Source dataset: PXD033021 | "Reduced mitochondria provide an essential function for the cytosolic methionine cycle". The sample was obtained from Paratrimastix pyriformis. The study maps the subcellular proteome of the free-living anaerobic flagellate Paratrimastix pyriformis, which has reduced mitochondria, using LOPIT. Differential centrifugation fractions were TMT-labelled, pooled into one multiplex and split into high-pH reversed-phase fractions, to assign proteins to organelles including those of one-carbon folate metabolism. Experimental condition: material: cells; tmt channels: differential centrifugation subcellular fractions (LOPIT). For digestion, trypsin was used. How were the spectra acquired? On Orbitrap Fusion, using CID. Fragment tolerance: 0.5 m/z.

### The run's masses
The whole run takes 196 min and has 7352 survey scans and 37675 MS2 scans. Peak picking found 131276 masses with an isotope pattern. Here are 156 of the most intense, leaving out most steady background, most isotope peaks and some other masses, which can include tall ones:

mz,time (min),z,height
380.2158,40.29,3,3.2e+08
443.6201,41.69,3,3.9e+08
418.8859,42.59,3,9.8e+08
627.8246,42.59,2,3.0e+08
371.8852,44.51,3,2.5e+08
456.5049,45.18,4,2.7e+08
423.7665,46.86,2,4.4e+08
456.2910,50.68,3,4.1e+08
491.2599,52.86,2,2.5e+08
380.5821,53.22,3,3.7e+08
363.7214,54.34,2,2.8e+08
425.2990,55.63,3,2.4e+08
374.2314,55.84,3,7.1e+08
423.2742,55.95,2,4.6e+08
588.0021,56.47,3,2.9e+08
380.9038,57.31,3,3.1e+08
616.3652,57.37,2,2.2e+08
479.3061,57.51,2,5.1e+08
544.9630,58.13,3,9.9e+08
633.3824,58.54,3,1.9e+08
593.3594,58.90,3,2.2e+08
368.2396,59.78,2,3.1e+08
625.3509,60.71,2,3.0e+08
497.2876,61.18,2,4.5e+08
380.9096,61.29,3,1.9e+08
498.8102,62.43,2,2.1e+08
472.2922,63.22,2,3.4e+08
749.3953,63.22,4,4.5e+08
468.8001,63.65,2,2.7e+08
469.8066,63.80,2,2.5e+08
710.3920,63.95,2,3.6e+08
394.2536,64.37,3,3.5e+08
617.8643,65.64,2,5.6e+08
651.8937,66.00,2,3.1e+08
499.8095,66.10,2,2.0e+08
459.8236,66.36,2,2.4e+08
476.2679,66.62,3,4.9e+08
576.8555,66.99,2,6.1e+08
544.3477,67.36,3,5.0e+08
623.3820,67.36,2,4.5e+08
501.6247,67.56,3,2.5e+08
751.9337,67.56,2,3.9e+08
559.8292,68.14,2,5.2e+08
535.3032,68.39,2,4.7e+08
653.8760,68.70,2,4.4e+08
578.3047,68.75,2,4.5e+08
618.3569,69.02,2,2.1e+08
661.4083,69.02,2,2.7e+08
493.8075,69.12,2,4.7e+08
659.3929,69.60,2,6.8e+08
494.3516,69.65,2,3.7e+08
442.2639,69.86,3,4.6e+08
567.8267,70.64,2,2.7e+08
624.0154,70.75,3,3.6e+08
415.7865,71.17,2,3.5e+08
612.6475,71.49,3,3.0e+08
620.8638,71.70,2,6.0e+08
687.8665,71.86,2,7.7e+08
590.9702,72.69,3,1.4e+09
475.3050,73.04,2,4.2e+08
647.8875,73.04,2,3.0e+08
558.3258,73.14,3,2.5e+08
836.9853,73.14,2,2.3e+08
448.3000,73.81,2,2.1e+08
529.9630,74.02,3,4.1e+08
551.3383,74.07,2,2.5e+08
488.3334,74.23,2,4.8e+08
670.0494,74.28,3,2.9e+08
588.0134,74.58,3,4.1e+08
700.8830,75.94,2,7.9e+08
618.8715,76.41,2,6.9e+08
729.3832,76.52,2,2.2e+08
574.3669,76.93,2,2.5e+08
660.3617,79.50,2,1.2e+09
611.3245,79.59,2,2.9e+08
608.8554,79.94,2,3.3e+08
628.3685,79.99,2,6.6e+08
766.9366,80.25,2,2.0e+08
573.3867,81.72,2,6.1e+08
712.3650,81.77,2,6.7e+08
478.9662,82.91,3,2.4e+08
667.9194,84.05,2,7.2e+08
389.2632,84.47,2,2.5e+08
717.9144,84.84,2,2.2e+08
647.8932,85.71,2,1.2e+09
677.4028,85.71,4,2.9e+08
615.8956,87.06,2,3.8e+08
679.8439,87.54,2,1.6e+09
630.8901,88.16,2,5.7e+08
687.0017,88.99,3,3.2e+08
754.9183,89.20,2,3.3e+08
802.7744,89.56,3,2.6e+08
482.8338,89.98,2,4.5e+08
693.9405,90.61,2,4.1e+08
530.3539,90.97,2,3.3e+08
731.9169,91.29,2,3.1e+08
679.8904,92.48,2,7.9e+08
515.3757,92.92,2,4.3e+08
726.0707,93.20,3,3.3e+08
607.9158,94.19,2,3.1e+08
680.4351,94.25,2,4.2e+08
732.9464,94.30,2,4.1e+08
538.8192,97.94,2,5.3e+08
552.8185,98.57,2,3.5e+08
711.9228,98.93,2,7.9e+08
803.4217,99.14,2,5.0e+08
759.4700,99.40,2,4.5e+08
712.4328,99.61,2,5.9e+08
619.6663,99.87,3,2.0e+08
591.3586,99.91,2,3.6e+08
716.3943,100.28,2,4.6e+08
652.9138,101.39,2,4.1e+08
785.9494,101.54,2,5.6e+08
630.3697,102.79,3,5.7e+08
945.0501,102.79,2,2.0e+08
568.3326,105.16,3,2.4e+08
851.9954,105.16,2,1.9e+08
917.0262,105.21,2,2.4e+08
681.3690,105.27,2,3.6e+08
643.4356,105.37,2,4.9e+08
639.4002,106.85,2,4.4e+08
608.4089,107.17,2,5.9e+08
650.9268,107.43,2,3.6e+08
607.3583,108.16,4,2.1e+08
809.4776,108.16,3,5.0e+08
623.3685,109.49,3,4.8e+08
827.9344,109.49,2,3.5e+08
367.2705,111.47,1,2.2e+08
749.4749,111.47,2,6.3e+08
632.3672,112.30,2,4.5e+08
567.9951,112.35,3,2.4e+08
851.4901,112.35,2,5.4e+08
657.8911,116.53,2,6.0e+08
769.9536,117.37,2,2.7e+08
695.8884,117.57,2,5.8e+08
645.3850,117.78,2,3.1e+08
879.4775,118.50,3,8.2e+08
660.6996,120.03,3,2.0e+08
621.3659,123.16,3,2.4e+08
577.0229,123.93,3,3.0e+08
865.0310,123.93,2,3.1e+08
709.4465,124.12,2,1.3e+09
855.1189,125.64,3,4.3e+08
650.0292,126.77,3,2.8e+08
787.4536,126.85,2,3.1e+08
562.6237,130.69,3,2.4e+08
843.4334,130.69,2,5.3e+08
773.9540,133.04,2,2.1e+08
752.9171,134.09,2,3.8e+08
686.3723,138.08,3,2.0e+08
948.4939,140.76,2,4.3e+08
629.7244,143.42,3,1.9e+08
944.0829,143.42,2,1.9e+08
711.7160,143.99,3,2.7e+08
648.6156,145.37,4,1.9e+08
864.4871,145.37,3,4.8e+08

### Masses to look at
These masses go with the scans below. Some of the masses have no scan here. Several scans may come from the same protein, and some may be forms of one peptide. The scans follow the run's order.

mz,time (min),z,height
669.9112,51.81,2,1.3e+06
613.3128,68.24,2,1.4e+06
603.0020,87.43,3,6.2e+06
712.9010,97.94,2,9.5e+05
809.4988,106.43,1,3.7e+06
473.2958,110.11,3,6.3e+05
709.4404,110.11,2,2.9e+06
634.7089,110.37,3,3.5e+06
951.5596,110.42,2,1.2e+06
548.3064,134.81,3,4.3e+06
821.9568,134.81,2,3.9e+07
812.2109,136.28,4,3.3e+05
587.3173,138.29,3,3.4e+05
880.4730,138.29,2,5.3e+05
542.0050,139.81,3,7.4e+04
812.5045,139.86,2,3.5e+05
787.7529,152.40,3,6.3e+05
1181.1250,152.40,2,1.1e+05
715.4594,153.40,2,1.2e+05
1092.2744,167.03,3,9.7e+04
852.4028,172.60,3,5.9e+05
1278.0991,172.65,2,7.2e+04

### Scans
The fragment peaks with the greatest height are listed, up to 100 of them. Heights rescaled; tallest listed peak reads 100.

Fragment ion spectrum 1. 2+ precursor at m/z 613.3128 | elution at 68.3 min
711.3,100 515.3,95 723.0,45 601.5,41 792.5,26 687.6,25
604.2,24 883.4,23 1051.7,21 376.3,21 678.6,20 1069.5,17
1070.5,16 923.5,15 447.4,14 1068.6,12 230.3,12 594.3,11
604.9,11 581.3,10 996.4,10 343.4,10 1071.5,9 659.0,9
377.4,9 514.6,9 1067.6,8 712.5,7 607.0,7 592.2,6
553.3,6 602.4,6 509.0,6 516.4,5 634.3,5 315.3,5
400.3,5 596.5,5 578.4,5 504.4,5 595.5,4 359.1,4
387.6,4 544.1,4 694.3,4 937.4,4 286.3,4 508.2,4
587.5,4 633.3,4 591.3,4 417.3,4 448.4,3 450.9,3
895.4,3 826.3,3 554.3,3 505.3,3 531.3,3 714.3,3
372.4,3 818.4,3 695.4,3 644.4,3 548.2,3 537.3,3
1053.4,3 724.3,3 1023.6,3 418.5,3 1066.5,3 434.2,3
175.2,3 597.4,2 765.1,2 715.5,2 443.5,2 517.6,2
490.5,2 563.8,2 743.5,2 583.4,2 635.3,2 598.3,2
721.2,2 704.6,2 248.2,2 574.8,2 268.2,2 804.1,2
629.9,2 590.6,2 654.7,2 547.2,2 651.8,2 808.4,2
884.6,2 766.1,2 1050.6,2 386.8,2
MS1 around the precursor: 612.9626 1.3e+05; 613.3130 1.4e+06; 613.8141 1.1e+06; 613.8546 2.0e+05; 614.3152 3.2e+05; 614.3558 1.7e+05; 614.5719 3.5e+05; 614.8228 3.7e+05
Assignments: 175.2 y1 +R; 434.2 y3 +MQ; 711.3 y5 +YN; 883.4 y7 +GD; 343.4 b1 +[TMT6plex]-L; 400.3 b2 +G; 515.3 b3 +D; 678.6 b4 +Y; 792.5 b5 +N; 923.5 b6 +M; 1051.7 b7 +Q; 286.3 y2-NH3; 417.3 y3-NH3; 531.3 y4-NH3; 694.3 y5-NH3; 315.3 a1; 372.4 a2; 604.2 prec-H2O²⁺; 516.4 b3 M+1
Possible peptides:
* [TMT6plex]-LGDYNMQR (confidence 99%)

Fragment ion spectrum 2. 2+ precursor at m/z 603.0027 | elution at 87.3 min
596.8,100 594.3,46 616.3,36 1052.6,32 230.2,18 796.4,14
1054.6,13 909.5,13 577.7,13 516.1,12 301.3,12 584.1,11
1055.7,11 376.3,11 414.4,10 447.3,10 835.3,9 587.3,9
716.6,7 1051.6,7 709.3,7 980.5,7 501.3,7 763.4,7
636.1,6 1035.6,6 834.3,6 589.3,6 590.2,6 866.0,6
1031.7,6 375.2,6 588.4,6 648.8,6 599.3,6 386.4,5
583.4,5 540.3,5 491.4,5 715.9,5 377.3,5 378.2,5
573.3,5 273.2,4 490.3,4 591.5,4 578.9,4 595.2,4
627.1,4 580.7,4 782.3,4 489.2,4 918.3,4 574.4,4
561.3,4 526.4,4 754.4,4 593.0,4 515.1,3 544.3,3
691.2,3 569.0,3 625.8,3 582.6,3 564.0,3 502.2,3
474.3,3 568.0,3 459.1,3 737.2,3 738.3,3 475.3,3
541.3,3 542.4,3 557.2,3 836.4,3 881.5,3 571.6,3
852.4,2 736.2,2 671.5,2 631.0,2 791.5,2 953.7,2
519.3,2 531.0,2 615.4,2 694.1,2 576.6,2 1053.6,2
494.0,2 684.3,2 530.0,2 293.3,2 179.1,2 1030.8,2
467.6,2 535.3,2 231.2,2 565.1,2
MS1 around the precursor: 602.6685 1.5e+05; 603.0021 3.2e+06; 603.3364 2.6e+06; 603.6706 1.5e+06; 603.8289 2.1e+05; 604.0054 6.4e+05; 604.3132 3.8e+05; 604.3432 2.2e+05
Assignments: no assignments
Possible peptides: no confident match

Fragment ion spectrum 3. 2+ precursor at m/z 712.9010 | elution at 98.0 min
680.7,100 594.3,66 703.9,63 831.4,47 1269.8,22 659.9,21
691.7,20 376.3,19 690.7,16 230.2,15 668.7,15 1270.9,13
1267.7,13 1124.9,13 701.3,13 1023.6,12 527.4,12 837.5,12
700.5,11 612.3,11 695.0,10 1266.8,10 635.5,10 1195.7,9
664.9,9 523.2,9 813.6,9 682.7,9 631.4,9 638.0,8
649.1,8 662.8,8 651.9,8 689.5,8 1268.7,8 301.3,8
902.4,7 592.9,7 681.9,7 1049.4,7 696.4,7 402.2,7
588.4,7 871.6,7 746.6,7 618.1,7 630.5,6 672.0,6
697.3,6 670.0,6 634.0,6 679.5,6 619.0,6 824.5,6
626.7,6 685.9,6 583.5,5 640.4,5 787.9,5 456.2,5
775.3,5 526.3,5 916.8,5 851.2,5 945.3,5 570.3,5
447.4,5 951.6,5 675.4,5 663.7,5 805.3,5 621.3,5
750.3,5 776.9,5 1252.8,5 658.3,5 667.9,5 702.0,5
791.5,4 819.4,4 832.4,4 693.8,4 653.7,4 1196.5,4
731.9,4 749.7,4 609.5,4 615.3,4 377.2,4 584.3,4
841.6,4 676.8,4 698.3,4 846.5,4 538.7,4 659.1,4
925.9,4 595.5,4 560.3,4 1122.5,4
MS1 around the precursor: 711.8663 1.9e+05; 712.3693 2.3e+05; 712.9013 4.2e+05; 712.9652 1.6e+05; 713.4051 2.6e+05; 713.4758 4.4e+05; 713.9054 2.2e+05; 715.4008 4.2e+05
Assignments: 376.3 y1 +K[TMT6plex]; 523.2 y2 +F; 594.3 y3 +A; 837.5 y5 +QD; 1023.6 y6 +W; 301.3 b1 +[TMT6plex]-A; 402.2 b2 +T; 588.4 b3 +W; 831.4 b5 +QD; 902.4 b6 +A; 570.3 b3-H2O; 813.6 b5-H2O; 560.3 a3; 703.9 prec-H2O²⁺; 377.2 y1 M+1; 595.5 y3 M+1; 832.4 b5 M+1
Possible peptides:
* [TMT6plex]-ATWQDAFK[TMT6plex] (confidence 65%)

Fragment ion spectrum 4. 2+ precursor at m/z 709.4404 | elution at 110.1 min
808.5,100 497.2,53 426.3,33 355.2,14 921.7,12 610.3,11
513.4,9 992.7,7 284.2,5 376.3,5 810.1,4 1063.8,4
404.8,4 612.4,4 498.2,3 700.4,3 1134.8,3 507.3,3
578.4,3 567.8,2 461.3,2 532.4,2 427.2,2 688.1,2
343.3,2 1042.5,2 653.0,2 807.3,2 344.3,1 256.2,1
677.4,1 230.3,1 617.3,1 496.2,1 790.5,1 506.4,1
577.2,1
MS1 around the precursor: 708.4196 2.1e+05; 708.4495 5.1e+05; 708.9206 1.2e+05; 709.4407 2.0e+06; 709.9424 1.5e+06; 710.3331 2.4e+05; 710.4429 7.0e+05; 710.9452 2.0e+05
Assignments: 376.3 y1 +K[TMT6plex]; 513.4 y2 +H; 612.4 y3 +V; 808.5 y5 +PV; 921.7 y6 +I; 461.3 y6²⁺; 992.7 y7 +A; 1063.8 y8 +A; 532.4 y8²⁺; 1134.8 y9 +A; 567.8 y9²⁺; 284.2 b3 +[Acetyl]-AAV; 355.2 b4 +A; 426.3 b5 +A; 497.2 b6 +A; 610.3 b7 +I; 256.2 a3; 700.4 prec-H2O²⁺; 427.2 b5 M+1; 498.2 b6 M+1
Possible peptides:
* [Acetyl]-AAVAAAIPVVHK[TMT6plex] (confidence 99%)

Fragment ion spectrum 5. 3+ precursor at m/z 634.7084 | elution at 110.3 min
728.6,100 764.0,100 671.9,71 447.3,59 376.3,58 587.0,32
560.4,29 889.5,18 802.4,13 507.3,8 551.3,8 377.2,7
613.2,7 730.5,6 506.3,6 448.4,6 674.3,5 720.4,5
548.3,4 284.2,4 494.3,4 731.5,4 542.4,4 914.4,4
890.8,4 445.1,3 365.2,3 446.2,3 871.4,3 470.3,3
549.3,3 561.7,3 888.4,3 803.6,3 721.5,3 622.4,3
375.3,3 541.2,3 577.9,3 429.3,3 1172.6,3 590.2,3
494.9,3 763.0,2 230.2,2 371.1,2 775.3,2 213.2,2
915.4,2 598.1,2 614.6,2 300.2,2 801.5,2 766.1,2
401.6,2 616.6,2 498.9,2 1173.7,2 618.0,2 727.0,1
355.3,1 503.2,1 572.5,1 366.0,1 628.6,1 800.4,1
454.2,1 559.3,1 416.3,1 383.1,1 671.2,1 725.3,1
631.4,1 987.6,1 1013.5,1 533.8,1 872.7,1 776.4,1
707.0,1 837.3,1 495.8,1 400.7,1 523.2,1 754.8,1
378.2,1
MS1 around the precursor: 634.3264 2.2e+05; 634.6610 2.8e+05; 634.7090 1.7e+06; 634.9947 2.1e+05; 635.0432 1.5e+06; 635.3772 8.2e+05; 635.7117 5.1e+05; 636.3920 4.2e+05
Assignments: 376.3 y1 +K[TMT6plex]; 447.3 y2 +A; 560.4 y3 +I; 730.5 y5 +VA; 507.3 y8²⁺ +PDA; 506.3 b2 +[TMT6plex]-YL; 674.3 b4 +PA; 802.4 b6 +GA; 889.5 b7 +S; 1172.6 b10 +PDA; 587.0 b10²⁺; 671.9 b12²⁺ +VA; 728.6 b13²⁺ +I; 764.0 b14²⁺ +A; 429.3 y2-H2O; 365.2 a1; 377.2 y1 M+1; 448.4 y2 M+1; 803.6 b6 M+1; 1173.7 b10 M+1
Possible peptides:
* [TMT6plex]-YLPAGASPDAVAIAK[TMT6plex] (confidence 99%)

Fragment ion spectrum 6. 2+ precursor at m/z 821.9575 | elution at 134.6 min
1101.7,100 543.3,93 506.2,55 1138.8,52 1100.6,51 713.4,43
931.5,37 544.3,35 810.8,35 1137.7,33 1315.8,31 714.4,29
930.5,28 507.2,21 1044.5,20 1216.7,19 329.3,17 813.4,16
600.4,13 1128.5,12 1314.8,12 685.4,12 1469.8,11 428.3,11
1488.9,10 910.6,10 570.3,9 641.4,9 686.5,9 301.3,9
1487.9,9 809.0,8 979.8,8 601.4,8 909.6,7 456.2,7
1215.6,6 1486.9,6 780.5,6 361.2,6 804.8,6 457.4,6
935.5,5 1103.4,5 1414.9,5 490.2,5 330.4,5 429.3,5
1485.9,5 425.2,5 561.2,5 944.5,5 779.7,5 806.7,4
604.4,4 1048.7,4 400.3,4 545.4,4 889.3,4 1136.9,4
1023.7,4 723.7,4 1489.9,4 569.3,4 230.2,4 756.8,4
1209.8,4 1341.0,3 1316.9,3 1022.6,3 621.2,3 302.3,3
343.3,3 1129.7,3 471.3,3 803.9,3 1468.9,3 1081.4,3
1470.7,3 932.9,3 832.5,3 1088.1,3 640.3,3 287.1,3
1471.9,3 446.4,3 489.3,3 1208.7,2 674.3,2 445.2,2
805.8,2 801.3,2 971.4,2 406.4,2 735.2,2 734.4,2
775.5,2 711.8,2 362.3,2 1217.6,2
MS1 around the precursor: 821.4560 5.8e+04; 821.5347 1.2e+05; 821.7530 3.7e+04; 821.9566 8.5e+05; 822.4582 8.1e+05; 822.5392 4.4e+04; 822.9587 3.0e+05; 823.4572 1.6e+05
Assignments: 506.2 y4; 621.2 y5 +D; 734.4 y6 +L; 930.5 y8 +PV; 1100.6 y10 +GL; 1215.6 y11 +D; 1314.8 y12 +V; 329.3 b1 +[TMT6plex]-V; 428.3 b2 +V; 543.3 b3 +D; 600.4 b4 +G; 713.4 b5 +L; 909.6 b7 +PV; 1022.6 b8 +L; 1137.7 b9 +D; 1208.7 b10 +A; 1468.9 b12 +ME; 287.1 y2-NH3; 489.3 y4-NH3; 301.3 a1; 400.3 a2; 685.4 a5; 507.2 y4 M+1; 544.3 b3 M+1
Possible peptides:
* [TMT6plex]-VVDGLPVLDAMER (confidence 99%)

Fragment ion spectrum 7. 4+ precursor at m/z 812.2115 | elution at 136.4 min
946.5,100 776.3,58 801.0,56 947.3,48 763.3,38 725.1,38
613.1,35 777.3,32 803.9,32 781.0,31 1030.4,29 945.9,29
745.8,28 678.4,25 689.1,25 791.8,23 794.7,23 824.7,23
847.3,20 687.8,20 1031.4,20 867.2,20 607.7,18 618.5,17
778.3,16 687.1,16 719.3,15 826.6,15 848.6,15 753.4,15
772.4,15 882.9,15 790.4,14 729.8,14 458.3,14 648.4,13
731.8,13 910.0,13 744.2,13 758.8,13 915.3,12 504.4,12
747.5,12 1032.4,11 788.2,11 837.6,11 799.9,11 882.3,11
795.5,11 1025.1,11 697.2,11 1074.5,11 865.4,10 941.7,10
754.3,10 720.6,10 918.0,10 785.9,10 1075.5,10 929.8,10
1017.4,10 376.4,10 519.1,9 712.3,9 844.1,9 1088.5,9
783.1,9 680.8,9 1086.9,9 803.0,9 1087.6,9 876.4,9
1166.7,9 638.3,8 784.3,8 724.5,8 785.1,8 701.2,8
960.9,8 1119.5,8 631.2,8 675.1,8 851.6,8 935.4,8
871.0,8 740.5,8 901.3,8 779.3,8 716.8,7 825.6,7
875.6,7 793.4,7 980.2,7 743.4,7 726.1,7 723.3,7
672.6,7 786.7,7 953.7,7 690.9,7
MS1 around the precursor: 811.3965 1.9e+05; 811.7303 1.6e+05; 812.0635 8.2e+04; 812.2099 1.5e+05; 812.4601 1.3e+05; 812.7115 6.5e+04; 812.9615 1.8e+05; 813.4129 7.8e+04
Assignments: 519.1 y4; 648.4 y5 +E; 719.3 y6 +A; 776.3 y7 +G; 847.3 y8 +A; 1017.4 y10 +GL; 1074.5 y11 +G; 871.0 y18²⁺; 613.1 b10²⁺; 882.3 b16²⁺; 946.5 b17²⁺ +Q; 1030.4 b19²⁺ +PA; 1086.9 b20²⁺ +I; 777.3 y7 M+1
Possible peptides:
* [TMT6plex]-QALVAALATRPALSGLQPAIGGLAGAEEQSR (confidence 98%)

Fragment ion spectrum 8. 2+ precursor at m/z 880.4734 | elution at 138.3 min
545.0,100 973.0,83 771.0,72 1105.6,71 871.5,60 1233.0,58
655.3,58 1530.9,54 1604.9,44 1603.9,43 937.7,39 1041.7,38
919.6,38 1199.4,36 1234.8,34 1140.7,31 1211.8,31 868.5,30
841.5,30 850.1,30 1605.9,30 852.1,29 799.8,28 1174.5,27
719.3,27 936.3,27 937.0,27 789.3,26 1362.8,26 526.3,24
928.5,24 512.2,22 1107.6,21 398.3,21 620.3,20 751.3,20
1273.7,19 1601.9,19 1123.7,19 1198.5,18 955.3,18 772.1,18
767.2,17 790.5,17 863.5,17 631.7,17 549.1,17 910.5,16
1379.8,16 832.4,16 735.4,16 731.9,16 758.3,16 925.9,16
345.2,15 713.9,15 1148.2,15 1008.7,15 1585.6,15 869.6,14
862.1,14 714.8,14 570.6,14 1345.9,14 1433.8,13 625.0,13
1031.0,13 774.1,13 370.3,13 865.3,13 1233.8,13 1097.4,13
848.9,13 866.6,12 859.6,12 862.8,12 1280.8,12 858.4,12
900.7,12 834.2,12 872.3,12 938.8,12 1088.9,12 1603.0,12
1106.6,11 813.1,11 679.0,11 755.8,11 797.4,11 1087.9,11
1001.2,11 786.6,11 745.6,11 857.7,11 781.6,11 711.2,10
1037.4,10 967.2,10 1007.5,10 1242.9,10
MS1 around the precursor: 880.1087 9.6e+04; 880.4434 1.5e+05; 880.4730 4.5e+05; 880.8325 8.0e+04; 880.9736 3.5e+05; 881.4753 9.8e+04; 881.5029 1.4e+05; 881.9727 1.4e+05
Assignments: 620.3 y6; 719.3 y7 +V; 832.4 y8 +I; 919.6 y9 +S; 1105.6 y10 +W; 1234.8 y11 +E; 1362.8 y12 +Q; 1433.8 y13 +A; 398.3 b2 +[TMT6plex]-PA; 526.3 b3 +Q; 655.3 b4 +E; 841.5 b5 +W; 928.5 b6 +S; 1041.7 b7 +I; 1140.7 b8 +V; 1211.8 b9 +A; 345.2 y3-H2O; 910.5 b6-H2O; 1123.7 b8-NH3; 1280.8 b10-H2O; 1379.8 b11-H2O; 370.3 a2; 871.5 prec-H2O²⁺; 1106.6 y10 M+1
Possible peptides:
* [TMT6plex]-PAQEWSIVASVMGR (confidence 99%)

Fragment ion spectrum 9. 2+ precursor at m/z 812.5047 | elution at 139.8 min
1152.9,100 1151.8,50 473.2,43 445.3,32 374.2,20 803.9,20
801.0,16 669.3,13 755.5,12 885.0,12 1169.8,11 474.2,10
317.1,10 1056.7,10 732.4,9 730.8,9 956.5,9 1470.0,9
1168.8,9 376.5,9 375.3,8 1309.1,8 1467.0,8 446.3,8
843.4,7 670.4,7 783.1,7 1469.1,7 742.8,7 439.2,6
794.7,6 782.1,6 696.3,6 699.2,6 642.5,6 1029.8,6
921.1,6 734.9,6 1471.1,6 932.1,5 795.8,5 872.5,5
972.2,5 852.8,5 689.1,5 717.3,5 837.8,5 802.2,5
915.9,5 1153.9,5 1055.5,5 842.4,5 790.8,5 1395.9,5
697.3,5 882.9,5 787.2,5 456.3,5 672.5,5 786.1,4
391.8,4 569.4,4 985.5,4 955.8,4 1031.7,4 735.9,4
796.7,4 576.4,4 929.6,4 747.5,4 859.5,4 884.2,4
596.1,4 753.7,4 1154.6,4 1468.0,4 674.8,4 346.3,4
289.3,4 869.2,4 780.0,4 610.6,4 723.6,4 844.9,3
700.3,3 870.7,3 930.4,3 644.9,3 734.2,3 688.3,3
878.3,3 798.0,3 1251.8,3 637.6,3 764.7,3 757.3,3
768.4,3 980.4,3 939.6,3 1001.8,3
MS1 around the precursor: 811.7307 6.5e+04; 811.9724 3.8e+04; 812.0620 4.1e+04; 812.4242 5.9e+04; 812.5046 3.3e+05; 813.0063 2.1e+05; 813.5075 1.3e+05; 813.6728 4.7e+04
Assignments: 456.3 y4; 569.4 y5 +L; 755.5 y7 +SV; 1151.8 y11; 317.1 b1 +[TMT6plex]-S; 374.2 b2 +G; 473.2 b3 +V; 669.3 b5 +PV; 956.5 b8 +LSS; 1055.5 b9 +V; 1168.8 b10 +L; 289.3 a1; 346.3 a2; 445.3 a3; 474.2 b3 M+1; 670.4 b5 M+1
Possible peptides:
* [TMT6plex]-SGVPVLSSVLPALR (confidence 99%)

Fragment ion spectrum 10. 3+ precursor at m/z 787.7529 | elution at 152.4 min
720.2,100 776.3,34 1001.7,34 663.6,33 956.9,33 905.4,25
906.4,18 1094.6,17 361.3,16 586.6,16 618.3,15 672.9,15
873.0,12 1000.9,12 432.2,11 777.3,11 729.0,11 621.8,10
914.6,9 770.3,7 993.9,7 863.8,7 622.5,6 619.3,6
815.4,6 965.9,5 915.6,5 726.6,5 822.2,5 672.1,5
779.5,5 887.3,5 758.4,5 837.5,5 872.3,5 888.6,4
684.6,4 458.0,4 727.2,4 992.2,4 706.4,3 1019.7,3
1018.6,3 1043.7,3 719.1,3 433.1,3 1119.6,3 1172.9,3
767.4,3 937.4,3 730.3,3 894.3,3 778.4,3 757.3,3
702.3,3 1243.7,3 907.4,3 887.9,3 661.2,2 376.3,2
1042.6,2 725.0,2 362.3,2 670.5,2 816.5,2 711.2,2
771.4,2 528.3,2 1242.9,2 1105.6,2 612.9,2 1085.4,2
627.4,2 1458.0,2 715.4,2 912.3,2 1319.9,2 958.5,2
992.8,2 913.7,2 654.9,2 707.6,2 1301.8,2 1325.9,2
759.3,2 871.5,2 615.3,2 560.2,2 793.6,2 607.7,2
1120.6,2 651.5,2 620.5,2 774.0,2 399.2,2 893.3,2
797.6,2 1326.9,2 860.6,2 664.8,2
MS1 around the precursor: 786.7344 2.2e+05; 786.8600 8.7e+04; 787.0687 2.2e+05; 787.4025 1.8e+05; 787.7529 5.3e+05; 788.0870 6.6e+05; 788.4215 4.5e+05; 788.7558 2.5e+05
Assignments: 361.3 y2 +WR; 432.2 y3 +A; 618.3 y4 +W; 776.3 y6 +GT; 905.4 y7 +E; 1018.6 y8 +I; 1119.6 y9 +T; 528.3 b3 +[TMT6plex]-GQL; 815.4 b6 +SSL; 914.6 b7 +V; 1042.6 b8 +Q; 586.6 b9²⁺ +E; 621.8 b10²⁺ +A; 672.9 b11²⁺ +T; 729.0 b12²⁺ +I; 1000.9 b17²⁺; 758.4 y6-H2O; 663.6 b11-H2O²⁺; 720.2 b12-H2O²⁺; 956.9 b16-H2O²⁺; 362.3 y2 M+1; 433.1 y3 M+1; 619.3 y4 M+1; 759.3 y6-H2O M+1; 777.3 y6 M+1; 816.5 b6 M+1; 906.4 y7 M+1; 915.6 b7 M+1; 1120.6 y9 M+1
Possible peptides:
* [TMT6plex]-GQLSSLVQEATIEGTWAWR (confidence 99%)

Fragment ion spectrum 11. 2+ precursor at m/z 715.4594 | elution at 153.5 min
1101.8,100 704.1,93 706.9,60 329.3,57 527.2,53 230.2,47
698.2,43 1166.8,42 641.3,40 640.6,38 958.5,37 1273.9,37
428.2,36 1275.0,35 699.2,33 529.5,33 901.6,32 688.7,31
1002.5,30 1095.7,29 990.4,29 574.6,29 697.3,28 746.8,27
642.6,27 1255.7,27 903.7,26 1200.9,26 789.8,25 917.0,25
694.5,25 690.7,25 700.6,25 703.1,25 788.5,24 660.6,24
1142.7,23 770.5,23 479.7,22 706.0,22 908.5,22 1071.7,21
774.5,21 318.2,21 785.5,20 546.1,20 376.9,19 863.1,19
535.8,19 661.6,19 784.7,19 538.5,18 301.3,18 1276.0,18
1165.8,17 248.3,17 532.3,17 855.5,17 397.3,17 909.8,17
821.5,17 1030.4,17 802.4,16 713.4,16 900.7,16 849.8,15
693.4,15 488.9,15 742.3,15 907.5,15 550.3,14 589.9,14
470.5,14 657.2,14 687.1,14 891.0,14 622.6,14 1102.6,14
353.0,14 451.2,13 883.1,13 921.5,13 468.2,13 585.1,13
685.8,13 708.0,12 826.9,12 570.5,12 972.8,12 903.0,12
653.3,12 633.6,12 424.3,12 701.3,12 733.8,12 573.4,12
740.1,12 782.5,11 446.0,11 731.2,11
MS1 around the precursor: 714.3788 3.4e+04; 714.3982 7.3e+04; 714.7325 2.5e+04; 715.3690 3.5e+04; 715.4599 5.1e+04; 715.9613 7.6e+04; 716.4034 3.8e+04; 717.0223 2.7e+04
Assignments: 529.5 y5; 903.7 y8 +NFL; 1002.5 y9 +V; 1101.8 y10 +V; 329.3 b1 +[TMT6plex]-V; 428.2 b2 +V; 527.2 b3 +V; 641.3 b4 +N; 788.5 b5 +F; 901.6 b6 +L; 958.5 b7 +G; 1071.7 b8 +L; 1142.7 b9 +A; 1255.7 b10 +L; 770.5 b5-H2O; 301.3 a1
Possible peptides:
* [TMT6plex]-VVVNFLGLALR (confidence 99%)

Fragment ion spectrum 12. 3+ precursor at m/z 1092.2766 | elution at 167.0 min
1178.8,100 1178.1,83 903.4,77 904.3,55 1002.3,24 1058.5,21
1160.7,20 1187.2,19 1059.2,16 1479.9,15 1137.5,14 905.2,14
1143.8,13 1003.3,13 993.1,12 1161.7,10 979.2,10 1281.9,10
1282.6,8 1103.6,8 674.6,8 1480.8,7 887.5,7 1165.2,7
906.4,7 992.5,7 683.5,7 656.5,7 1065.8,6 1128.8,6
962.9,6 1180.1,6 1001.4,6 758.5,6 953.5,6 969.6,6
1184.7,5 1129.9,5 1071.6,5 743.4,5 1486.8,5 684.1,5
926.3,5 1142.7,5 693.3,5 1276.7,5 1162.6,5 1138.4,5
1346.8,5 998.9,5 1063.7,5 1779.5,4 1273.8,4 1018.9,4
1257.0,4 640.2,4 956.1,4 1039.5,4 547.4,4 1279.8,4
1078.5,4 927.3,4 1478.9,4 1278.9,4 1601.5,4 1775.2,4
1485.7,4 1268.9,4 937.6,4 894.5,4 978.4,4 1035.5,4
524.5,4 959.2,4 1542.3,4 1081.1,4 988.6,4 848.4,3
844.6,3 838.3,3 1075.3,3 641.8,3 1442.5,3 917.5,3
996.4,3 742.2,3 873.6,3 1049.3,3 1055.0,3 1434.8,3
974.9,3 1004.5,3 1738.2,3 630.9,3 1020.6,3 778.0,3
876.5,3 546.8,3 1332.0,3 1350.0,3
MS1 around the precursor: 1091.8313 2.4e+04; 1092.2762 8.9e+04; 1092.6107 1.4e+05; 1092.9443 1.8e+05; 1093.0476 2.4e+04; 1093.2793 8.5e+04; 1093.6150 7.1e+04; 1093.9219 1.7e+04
Assignments: 547.4 y5; 903.4 y9; 1103.6 y11 +TV; 1160.7 y12 +G; 1273.8 y13 +L; 656.5 b4; 1039.5 b9; 1058.5 b20²⁺; 1137.5 b22²⁺ +GT; 1178.1 b23-H2O²⁺; 904.3 y9 M+1; 1161.7 y12 M+1
Possible peptides:
* [TMT6plex]-ALLETPAGGPAASLPVVEVLGTVPGSDTASLR (confidence 90%)

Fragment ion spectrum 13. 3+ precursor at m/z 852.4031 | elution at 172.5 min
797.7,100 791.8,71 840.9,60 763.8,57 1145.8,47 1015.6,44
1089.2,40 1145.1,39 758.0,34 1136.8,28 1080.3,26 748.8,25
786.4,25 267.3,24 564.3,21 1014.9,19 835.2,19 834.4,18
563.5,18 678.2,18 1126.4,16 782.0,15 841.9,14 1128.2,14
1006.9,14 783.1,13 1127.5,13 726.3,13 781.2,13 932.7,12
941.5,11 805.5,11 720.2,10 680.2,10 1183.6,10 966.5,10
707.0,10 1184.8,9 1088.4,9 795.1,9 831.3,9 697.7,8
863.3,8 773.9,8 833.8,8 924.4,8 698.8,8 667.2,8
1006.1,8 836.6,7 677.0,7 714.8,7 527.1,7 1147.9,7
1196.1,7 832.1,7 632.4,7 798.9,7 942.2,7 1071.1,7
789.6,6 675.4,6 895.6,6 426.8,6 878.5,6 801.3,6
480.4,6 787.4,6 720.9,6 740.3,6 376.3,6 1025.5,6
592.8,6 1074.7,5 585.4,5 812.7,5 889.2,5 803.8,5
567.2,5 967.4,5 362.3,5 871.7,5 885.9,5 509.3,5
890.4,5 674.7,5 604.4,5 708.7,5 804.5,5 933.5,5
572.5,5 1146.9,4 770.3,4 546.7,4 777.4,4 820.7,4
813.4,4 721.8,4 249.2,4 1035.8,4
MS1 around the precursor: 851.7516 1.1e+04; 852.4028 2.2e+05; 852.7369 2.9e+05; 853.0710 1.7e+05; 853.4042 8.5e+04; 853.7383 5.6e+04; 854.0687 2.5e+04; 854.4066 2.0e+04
Assignments: 267.3 y2 +TF; 563.5 b3 +[TMT6plex]-GYL; 966.5 b7; 1126.4 b8 +C[Carbamidomethyl]; 1183.6 b9 +G; 748.8 b12²⁺ +PNT; 805.5 b13²⁺ +N; 941.5 b16²⁺ +GSQ; 1014.9 b17²⁺ +F; 1145.1 b19²⁺ +FL; 249.2 y2-H2O; 362.3 y3-H2O; 932.7 b16-H2O²⁺; 967.4 b7 M+1; 1127.5 b8 M+1
Possible peptides:
* [TMT6plex]-GYLSMANC[Carbamidomethyl]GPNTNGSQFFLTF (confidence 90%)

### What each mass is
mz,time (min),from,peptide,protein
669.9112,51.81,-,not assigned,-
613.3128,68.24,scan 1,[TMT6plex]-LGDYNMQR,von Willebrand factor type A domain (A0ABQ8USR7)
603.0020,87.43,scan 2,not assigned,-
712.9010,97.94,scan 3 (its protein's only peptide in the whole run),[TMT6plex]-ATWQDAFK[TMT6plex] (uncertain),"PH domain-containing protein (A0ABQ8UTV2), if the peptide is right (rests on one peptide)"
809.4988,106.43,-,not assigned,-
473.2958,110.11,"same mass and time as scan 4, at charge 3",[Acetyl]-AAVAAAIPVVHK[TMT6plex],von Willebrand factor type A domain (A0ABQ8USR7)
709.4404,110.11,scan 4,[Acetyl]-AAVAAAIPVVHK[TMT6plex],von Willebrand factor type A domain (A0ABQ8USR7)
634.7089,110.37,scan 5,[TMT6plex]-YLPAGASPDAVAIAK[TMT6plex],von Willebrand factor type A domain (A0ABQ8USR7)
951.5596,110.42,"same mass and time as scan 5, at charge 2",[TMT6plex]-YLPAGASPDAVAIAK[TMT6plex],von Willebrand factor type A domain (A0ABQ8USR7)
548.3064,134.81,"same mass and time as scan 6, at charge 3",[TMT6plex]-VVDGLPVLDAMER,Peptidyl-prolyl cis-trans isomerase (A0ABQ8UZP7)
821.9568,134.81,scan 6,[TMT6plex]-VVDGLPVLDAMER,Peptidyl-prolyl cis-trans isomerase (A0ABQ8UZP7)
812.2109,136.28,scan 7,[TMT6plex]-QALVAALATRPALSGLQPAIGGLAGAEEQSR,von Willebrand factor type A domain (A0ABQ8USR7)
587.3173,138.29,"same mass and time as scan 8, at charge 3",[TMT6plex]-PAQEWSIVASVMGR,von Willebrand factor type A domain (A0ABQ8USR7)
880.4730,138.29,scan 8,[TMT6plex]-PAQEWSIVASVMGR,von Willebrand factor type A domain (A0ABQ8USR7)
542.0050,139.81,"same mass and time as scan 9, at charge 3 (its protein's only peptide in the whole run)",[TMT6plex]-SGVPVLSSVLPALR,C2 domain-containing protein (A0ABQ8UT69) (rests on one peptide)
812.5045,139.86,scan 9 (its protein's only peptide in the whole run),[TMT6plex]-SGVPVLSSVLPALR,C2 domain-containing protein (A0ABQ8UT69) (rests on one peptide)
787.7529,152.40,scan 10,[TMT6plex]-GQLSSLVQEATIEGTWAWR,von Willebrand factor type A domain (A0ABQ8USR7)
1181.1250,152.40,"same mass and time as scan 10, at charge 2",[TMT6plex]-GQLSSLVQEATIEGTWAWR,von Willebrand factor type A domain (A0ABQ8USR7)
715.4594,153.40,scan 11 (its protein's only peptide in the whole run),[TMT6plex]-VVVNFLGLALR,Ubiquitin conjugation factor E4 core domain-containing protein (A0ABQ8UP63) (rests on one peptide)
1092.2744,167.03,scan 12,[TMT6plex]-ALLETPAGGPAASLPVVEVLGTVPGSDTASLR,von Willebrand factor type A domain (A0ABQ8USR7)
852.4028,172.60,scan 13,[TMT6plex]-GYLSMANC[Carbamidomethyl]GPNTNGSQFFLTF,Peptidyl-prolyl cis-trans isomerase (A0ABQ8UZP7)
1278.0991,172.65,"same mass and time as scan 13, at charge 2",[TMT6plex]-GYLSMANC[Carbamidomethyl]GPNTNGSQFFLTF,Peptidyl-prolyl cis-trans isomerase (A0ABQ8UZP7)

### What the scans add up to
- Scans 1, 4, 5, 7, 8, 10 and 12: 7 peptides of von Willebrand factor type A domain (PAPYR_1358, A0ABQ8USR7). These scans cover residues 2-13, 182-196, 203-216, 553-584, 733-740, 830-848 and 863-893 of its 952 residues.
- Scans 6 and 13: 2 peptides of Peptidyl-prolyl cis-trans isomerase (PAPYR_35, A0ABQ8UZP7). These scans cover residues 98-118 and 134-146 of its 167 residues.